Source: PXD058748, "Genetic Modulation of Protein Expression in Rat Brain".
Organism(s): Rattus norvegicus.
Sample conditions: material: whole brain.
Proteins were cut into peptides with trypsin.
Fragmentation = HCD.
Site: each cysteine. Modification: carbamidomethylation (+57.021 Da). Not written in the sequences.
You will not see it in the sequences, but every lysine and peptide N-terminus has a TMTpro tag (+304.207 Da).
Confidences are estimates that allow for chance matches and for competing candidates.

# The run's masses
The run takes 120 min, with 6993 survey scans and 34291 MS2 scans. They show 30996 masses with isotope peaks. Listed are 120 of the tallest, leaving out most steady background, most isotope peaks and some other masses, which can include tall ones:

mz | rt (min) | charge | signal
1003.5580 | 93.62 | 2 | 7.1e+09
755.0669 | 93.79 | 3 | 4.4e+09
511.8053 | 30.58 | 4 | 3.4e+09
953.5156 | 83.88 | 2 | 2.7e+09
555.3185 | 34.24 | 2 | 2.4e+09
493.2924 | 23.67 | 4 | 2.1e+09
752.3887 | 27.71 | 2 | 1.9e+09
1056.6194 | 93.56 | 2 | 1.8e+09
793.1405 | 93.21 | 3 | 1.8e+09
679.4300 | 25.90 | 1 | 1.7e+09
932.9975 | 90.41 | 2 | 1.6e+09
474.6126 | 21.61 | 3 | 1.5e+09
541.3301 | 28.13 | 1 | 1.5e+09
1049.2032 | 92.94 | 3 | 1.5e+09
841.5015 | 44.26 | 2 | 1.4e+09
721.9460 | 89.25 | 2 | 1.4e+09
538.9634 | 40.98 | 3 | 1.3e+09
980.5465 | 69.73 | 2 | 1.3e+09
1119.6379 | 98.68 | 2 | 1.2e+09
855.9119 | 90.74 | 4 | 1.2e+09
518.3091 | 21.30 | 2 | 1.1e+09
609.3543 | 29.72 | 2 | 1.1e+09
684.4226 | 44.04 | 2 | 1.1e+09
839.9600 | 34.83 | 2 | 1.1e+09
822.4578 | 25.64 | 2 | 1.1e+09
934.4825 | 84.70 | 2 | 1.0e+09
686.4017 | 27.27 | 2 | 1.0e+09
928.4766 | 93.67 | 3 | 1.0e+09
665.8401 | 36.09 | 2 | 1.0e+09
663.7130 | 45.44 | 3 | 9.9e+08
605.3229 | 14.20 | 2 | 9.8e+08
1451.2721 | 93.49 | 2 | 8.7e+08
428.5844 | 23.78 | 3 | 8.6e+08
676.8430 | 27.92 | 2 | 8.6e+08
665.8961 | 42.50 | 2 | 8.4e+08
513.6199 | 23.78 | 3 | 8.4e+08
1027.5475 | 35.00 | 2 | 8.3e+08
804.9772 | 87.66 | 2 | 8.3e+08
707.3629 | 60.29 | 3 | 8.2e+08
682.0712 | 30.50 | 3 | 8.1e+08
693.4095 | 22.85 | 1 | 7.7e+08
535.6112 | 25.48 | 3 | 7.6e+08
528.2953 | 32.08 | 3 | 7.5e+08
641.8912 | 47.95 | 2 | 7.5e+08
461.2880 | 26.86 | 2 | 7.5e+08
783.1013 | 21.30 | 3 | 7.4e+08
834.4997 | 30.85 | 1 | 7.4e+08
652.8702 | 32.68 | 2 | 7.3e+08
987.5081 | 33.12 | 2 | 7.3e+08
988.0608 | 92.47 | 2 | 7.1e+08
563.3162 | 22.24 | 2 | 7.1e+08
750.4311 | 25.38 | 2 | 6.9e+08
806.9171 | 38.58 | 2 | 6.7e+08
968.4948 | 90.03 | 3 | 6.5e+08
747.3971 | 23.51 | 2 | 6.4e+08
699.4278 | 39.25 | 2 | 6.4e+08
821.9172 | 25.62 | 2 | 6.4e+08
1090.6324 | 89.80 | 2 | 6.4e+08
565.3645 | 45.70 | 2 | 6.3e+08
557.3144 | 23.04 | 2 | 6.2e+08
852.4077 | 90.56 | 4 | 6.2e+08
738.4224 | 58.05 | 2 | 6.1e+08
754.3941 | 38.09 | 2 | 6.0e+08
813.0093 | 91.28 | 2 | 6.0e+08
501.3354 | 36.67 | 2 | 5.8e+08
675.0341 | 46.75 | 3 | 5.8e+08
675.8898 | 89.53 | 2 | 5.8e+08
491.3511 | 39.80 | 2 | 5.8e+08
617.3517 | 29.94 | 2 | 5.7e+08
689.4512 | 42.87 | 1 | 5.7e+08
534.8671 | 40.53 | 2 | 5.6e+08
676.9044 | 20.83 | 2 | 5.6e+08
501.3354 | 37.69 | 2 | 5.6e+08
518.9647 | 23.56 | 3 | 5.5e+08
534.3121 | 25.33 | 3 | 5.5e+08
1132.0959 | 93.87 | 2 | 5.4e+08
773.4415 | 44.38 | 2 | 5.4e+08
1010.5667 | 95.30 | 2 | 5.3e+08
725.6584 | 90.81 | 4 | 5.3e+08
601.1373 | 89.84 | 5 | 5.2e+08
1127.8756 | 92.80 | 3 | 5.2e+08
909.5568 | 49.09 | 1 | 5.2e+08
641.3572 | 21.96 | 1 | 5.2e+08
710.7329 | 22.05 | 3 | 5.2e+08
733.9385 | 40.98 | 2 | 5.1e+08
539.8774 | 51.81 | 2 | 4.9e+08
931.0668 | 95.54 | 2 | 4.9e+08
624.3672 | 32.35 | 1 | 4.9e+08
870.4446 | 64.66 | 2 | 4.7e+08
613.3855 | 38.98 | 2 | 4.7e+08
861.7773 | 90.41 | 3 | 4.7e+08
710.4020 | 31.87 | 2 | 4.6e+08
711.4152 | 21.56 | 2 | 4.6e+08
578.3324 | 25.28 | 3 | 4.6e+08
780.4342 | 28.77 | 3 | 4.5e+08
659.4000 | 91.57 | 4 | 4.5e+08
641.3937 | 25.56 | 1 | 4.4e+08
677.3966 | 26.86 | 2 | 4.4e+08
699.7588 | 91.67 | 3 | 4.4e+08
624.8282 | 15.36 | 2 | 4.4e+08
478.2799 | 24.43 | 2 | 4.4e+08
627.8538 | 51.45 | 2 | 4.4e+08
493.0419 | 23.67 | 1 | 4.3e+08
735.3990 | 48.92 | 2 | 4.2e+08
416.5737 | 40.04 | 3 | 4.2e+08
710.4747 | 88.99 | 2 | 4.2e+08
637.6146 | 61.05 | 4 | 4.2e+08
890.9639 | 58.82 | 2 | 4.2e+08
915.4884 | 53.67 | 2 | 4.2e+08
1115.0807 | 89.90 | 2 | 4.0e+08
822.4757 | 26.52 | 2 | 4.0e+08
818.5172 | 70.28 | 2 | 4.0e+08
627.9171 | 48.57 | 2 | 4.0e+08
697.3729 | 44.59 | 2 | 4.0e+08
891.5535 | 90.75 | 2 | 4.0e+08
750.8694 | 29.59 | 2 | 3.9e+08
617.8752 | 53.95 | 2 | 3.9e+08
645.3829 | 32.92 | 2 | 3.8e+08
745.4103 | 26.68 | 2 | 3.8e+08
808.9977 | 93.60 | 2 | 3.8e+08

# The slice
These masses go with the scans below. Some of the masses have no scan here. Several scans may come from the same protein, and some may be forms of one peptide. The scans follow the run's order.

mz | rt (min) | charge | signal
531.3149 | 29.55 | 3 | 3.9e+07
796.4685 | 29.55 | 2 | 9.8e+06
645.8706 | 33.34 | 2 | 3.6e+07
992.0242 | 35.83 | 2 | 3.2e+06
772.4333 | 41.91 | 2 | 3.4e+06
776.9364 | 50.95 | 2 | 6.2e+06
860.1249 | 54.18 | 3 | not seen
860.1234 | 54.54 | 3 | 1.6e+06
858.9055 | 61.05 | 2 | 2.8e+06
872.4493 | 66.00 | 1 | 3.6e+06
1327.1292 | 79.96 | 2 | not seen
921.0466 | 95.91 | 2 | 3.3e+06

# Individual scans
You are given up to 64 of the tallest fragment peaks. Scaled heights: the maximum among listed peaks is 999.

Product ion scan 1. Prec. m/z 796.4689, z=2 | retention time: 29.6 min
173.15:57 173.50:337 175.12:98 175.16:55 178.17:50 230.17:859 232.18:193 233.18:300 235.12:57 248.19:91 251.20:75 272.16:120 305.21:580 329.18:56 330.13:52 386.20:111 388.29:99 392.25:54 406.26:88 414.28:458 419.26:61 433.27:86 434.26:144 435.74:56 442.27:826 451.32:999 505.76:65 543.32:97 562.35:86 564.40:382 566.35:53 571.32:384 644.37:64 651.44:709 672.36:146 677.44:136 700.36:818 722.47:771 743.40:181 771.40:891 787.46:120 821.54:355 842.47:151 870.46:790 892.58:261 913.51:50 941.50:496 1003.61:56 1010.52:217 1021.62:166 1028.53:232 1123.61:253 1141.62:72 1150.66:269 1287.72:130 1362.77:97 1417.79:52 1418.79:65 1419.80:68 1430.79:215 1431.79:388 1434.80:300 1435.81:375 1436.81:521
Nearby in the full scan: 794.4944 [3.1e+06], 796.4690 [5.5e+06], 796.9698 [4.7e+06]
Proposed sequence: HEEAVASLK (0.99)
Interpreted peaks: 272.16 (int(ASL)), 305.21 (intact tag), 329.18 (int(AVAS)), 330.13 (int(EEA)), 386.20 (b4^2), 414.28 (a1), 435.74 (b5^2), 442.27 (b1), 451.32 (y1), 505.76 (b7-H2O^2), 543.32 (a2), 564.40 (y2), 571.32 (b2), 651.44 (y3), 672.36 (a3), 700.36 (b3), 722.47 (y4), 743.40 (a4), 771.40 (b4), 787.46 (parent-H2O^2), 821.54 (y5), 842.47 (a5), 870.46 (b5), 892.58 (y6), 913.51 (a6), 941.50 (b6), 1003.61 (y7-H2O), 1010.52 (b7-H2O), 1021.62 (y7), 1028.53 (b7), 1123.61 (b8-H2O), 1141.62 (b8), 1150.66 (y8)

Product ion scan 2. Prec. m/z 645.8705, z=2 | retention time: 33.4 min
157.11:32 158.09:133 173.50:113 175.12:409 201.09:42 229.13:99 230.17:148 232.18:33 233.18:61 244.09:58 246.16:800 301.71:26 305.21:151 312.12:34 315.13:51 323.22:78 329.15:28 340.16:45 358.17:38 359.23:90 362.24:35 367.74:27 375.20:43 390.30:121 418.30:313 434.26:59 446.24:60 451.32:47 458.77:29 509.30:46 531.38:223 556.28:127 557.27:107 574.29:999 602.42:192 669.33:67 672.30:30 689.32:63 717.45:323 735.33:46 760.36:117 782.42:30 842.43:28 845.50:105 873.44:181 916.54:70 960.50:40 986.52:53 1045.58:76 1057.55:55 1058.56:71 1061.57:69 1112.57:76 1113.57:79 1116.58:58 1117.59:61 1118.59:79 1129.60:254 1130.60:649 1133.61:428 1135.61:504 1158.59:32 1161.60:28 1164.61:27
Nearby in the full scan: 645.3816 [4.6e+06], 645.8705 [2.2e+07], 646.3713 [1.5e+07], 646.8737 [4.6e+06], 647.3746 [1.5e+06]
Proposed sequence: LLADQAEAR (0.99)
Interpreted peaks: 157.11 (y1-H2O), 158.09 (y1-NH3), 175.12 (y1), 201.09 (int(AE)), 229.13 (y2-NH3), 244.09 (int(DQ)), 246.16 (y2), 305.21 (intact tag), 315.13 (int(ADQ)), 329.15 (int(QAE)), 358.17 (y3-NH3), 375.20 (y3), 390.30 (a1), 418.30 (b1), 446.24 (y4), 531.38 (b2), 556.28 (y5-H2O), 557.27 (y5-NH3), 574.29 (y5), 602.42 (b3), 672.30 (y6-NH3), 689.32 (y6), 717.45 (b4), 760.36 (y7), 845.50 (b5), 873.44 (y8), 916.54 (b6), 1045.58 (b7)

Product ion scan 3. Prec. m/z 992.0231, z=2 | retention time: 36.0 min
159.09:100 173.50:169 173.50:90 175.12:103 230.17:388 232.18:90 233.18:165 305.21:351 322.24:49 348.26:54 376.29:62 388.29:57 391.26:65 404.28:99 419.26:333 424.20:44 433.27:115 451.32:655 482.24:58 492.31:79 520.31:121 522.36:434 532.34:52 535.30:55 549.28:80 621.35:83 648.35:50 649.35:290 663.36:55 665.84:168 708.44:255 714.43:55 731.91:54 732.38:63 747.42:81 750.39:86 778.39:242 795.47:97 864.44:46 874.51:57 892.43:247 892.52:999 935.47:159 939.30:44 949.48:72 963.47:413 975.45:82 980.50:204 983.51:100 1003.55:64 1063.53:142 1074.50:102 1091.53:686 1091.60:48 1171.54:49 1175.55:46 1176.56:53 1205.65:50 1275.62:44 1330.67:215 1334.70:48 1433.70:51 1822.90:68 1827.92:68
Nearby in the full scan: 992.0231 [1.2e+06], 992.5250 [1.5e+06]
Proposed sequence: NTEENAQPSWAK (0.99)
Interpreted peaks: 159.09 (imm(W)), 305.21 (intact tag), 391.26 (a1), 419.26 (b1), 451.32 (y1), 492.31 (a2), 520.31 (b2), 522.36 (y2), 621.35 (a3), 649.35 (b3), 708.44 (y3), 750.39 (a4), 778.39 (b4), 795.47 (y4), 864.44 (a5), 874.51 (y5-H2O), 892.43 (b5), 892.52 (y5), 935.47 (a6), 963.47 (b6), 983.51 (parent-NH3^2), 1003.55 (y6-NH3), 1063.53 (a7), 1074.50 (b7-NH3), 1091.53 (b7), 1205.65 (y8), 1275.62 (b9), 1334.70 (y9)

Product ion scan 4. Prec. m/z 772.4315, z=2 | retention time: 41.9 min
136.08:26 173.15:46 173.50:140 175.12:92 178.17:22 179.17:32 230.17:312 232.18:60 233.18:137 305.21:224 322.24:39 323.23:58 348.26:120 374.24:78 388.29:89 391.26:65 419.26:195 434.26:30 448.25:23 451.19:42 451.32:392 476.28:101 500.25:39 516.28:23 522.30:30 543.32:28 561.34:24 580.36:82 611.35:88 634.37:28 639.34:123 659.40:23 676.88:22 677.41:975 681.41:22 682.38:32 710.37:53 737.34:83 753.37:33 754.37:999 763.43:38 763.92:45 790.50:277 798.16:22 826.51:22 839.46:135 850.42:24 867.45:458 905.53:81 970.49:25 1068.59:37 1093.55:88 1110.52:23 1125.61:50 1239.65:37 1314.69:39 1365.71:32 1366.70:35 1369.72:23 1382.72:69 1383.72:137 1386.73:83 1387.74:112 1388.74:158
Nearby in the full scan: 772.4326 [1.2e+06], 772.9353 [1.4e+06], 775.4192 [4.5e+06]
Proposed sequence: NGYDLPEK (0.99)
Interpreted peaks: 136.08 (imm(Y)), 305.21 (intact tag), 391.26 (a1), 419.26 (b1), 451.32 (y1), 476.28 (b2), 580.36 (y2), 611.35 (a3), 639.34 (b3), 659.40 (y3-H2O), 677.41 (y3), 737.34 (b4-NH3), 754.37 (b4), 763.43 (parent-H2O^2), 763.92 (parent-NH3^2), 790.50 (y4), 839.46 (a5), 850.42 (b5-NH3), 867.45 (b5), 905.53 (y5), 1068.59 (y6), 1093.55 (b7), 1125.61 (y7)

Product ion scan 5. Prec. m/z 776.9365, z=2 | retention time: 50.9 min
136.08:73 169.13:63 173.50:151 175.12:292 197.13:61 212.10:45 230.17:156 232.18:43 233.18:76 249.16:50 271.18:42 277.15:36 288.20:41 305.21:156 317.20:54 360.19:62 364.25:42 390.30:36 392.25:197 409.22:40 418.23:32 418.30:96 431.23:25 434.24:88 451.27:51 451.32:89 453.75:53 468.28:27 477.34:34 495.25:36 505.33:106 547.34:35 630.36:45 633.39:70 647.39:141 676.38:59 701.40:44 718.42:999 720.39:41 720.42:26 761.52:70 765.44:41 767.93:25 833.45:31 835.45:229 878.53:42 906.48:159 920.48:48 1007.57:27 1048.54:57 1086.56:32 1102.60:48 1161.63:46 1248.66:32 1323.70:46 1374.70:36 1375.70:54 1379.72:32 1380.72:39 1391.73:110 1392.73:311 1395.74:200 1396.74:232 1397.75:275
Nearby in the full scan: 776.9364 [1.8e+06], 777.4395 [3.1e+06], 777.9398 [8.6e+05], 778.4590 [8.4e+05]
Proposed sequence: SIQSDAPVYLR (0.99)
Interpreted peaks: 136.08 (imm(Y)), 169.13 (int(PV-CO)), 175.12 (y1), 197.13 (int(PV)), 249.16 (int(YL-CO)), 271.18 (y2-NH3), 277.15 (int(YL)), 288.20 (y2), 305.21 (intact tag), 360.19 (int(PVY)), 364.25 (a1), 392.25 (b1), 431.23 (int(APVY)), 434.24 (y3-NH3), 451.27 (y3), 477.34 (a2), 505.33 (b2), 630.36 (y5-NH3), 633.39 (b3), 647.39 (y5), 701.40 (y6-NH3), 718.42 (y6), 720.42 (b4), 767.93 (parent-H2O^2), 833.45 (y7), 835.45 (b5), 906.48 (b6), 920.48 (y8), 1048.54 (y9), 1102.60 (b8), 1161.63 (y10)

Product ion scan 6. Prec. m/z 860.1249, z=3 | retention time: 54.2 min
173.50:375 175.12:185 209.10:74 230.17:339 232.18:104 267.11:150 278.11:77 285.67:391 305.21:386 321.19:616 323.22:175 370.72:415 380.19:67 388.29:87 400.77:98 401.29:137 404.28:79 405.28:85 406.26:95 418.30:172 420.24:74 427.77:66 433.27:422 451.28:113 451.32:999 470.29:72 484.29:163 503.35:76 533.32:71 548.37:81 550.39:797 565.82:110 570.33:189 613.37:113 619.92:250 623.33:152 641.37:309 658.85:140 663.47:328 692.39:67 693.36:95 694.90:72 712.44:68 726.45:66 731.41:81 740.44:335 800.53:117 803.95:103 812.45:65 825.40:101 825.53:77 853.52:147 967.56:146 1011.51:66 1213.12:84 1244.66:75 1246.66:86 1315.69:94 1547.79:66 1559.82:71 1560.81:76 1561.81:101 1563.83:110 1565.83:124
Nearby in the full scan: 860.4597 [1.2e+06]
Proposed sequence: QHAVINYDASMDEHLVK (0.99)
Interpreted peaks: 209.10 (int(HA)), 267.11 (int(EH)), 278.11 (int(NY)), 285.67 (b2^2), 305.21 (intact tag), 321.19 (b3^2), 370.72 (b4^2), 380.19 (int(EHL)), 400.77 (y4^2), 405.28 (a1), 433.27 (b1), 451.32 (y1), 484.29 (b6^2), 550.39 (y2), 565.82 (b7^2), 570.33 (b2), 613.37 (a3), 623.33 (b8^2), 641.37 (b3), 658.85 (b9^2), 663.47 (y3), 693.36 (b10-H2O^2), 712.44 (a4), 740.44 (b4), 800.53 (y4), 825.40 (b12^2), 825.53 (a5), 853.52 (b5), 967.56 (b6), 1244.66 (y8-H2O), 1315.69 (y9-H2O)

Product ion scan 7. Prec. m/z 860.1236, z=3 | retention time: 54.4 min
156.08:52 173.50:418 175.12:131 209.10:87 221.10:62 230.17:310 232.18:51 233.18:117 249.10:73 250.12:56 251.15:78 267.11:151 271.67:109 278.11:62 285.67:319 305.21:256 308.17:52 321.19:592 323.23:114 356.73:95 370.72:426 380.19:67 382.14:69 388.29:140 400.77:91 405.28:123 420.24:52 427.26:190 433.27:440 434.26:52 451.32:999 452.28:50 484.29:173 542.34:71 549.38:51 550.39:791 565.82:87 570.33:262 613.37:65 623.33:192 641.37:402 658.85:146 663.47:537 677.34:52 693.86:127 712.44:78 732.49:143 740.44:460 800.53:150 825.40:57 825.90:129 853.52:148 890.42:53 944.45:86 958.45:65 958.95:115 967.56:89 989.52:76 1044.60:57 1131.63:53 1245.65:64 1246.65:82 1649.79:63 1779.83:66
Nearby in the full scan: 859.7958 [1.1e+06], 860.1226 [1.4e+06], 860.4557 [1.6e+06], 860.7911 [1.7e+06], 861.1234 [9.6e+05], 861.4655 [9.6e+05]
The same precursor as scan 6 and at about the same time. The peaks in common include scan 6's b8^2, b9^2, b12^2, y1, y2, y3, y4 and y4^2.
Proposed sequence: QHAVINYDASMDEHLVK (0.99)
Interpreted peaks: 209.10 (int(HA)), 249.10 (int(EH-H2O)), 250.12 (int(NY-CO)), 251.15 (int(HL)), 267.11 (int(EH)), 278.11 (int(NY)), 285.67 (b2^2), 305.21 (intact tag), 308.17 (int(HAV)), 321.19 (b3^2), 370.72 (b4^2), 380.19 (int(EHL)), 382.14 (int(DEH)), 400.77 (y4^2), 405.28 (a1), 427.26 (b5^2), 433.27 (b1), 451.32 (y1), 484.29 (b6^2), 542.34 (a2), 550.39 (y2), 565.82 (b7^2), 570.33 (b2), 613.37 (a3), 623.33 (b8^2), 641.37 (b3), 658.85 (b9^2), 663.47 (y3), 712.44 (a4), 740.44 (b4), 800.53 (y4), 825.40 (b12^2), 853.52 (b5), 958.45 (b14^2), 958.95 (b14^2 13C), 967.56 (b6), 1044.60 (y6), 1245.65 (b8), 1246.65 (b8 13C), 1649.79 (b12)

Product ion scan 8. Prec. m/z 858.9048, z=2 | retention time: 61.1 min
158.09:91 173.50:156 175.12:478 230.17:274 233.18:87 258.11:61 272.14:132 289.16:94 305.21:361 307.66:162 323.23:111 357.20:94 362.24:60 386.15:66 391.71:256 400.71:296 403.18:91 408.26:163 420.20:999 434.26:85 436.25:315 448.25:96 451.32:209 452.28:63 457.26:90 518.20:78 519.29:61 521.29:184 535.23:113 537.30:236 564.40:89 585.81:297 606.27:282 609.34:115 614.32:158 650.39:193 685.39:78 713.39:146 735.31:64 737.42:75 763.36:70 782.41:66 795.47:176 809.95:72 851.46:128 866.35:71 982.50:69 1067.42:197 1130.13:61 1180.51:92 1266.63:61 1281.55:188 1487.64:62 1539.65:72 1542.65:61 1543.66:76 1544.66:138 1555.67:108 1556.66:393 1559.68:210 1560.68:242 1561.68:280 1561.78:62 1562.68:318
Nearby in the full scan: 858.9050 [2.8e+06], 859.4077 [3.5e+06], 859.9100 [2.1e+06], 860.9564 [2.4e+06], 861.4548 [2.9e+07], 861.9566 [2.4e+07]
Proposed sequence: MTISNMEADMNR (0.99)
Interpreted peaks: 158.09 (y1-NH3), 175.12 (y1), 272.14 (y2-NH3), 289.16 (y2), 305.21 (intact tag), 403.18 (y3-NH3), 408.26 (a1), 420.20 (y3), 436.25 (b1), 518.20 (y4-NH3), 519.29 (b2-H2O), 535.23 (y4), 537.30 (b2), 606.27 (y5), 650.39 (b3), 735.31 (y6), 737.42 (b4), 851.46 (b5), 866.35 (y7), 982.50 (b6), 1067.42 (y9), 1180.51 (y10), 1281.55 (y11)

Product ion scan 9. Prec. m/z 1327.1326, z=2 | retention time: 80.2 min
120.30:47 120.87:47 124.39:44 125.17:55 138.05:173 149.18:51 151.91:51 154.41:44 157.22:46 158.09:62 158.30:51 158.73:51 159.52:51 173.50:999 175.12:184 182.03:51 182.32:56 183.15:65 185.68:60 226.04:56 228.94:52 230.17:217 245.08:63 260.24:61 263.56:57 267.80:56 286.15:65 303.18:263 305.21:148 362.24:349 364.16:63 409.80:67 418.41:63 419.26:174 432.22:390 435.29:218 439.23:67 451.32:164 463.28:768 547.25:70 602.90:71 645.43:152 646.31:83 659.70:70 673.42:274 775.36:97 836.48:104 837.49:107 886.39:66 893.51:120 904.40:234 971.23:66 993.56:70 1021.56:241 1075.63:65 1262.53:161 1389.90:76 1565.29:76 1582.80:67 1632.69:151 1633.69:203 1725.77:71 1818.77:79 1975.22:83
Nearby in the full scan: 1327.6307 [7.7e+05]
Proposed sequence: GTPLYGQPSWWGDEEVDEQR (0.99)
Interpreted peaks: 158.09 (y1-NH3), 175.12 (y1), 245.08 (int(DE)), 286.15 (y2-NH3), 303.18 (y2), 305.21 (intact tag), 362.24 (b1), 432.22 (y3), 435.29 (a2), 463.28 (b2), 547.25 (y4), 645.43 (a4), 646.31 (y5), 673.42 (b4), 775.36 (y6), 836.48 (b5), 837.49 (b5 13C), 886.39 (y7-H2O), 893.51 (b6), 904.40 (y7), 993.56 (a7), 1021.56 (b7), 1262.53 (y10), 1632.69 (y13), 1633.69 (y13 13C)

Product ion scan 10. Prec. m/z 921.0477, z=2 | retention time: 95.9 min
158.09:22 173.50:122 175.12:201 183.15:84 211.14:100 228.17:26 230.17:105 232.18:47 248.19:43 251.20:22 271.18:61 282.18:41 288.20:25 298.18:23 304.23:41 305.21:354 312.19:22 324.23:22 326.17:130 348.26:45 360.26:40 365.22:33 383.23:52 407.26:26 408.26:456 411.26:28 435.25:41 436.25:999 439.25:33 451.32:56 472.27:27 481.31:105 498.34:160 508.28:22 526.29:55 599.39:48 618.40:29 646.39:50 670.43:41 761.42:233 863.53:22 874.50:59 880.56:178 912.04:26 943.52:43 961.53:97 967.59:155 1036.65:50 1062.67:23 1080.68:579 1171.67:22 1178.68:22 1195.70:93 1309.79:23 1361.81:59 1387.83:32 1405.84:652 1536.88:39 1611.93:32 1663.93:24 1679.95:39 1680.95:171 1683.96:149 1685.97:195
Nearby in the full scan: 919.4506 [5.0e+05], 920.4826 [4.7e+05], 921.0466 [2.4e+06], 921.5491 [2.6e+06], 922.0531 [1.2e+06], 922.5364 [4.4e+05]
Proposed sequence: MPLDLSPLATPIIR (0.99)
Interpreted peaks: 158.09 (y1-NH3), 175.12 (y1), 183.15 (int(PL-CO)), 211.14 (int(PL)), 271.18 (y2-NH3), 282.18 (int(PLA)), 288.20 (y2), 298.18 (int(LSP)), 305.21 (intact tag), 312.19 (int(TPI)), 324.23 (int(PII)), 326.17 (int(PLD)), 383.23 (int(PLAT)), 408.26 (a1), 411.26 (int(LSPL)), 436.25 (b1), 439.25 (int(PLDL)), 481.31 (y4-NH3), 498.34 (y4), 526.29 (int(PLDLS)), 599.39 (y5), 618.40 (a3), 646.39 (b3), 670.43 (y6), 761.42 (b4), 863.53 (y8-NH3), 874.50 (b5), 880.56 (y8), 912.04 (parent-H2O^2), 943.52 (b6-H2O), 961.53 (b6), 967.59 (y9), 1062.67 (y10-H2O), 1080.68 (y10), 1171.67 (b8), 1178.68 (y11-NH3), 1195.70 (y11), 1387.83 (y13-H2O), 1405.84 (y13)

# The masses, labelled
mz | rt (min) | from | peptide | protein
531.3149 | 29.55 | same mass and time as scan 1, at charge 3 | HEEAVASLK | Dlg3
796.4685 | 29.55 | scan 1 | HEEAVASLK | Dlg3
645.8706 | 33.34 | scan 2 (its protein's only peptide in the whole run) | LLADQAEAR | Rpl19 (rests on one peptide)
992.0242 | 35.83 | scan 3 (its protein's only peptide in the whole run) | NTEENAQPSWAK | Mboat2 (rests on one peptide)
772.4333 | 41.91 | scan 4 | NGYDLPEK | Reps1
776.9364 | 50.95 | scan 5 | SIQSDAPVYLR | Cep170
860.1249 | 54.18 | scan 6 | QHAVINYDASMDEHLVK | Cep170
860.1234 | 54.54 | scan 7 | QHAVINYDASMDEHLVK | Cep170
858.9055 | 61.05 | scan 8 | MTISNMEADMNR | Kif21a
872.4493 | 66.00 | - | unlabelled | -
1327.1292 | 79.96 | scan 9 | GTPLYGQPSWWGDEEVDEQR | Cep170
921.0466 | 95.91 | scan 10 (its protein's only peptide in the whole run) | MPLDLSPLATPIIR | Atf2 (rests on one peptide)

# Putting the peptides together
- Scans 5, 6, 7 and 9: 3 peptides of Centrosomal protein 170 (Cep170, A0A0G2K315). These scans cover residues 42-58, 172-191 and 355-365 of its 1650 residues.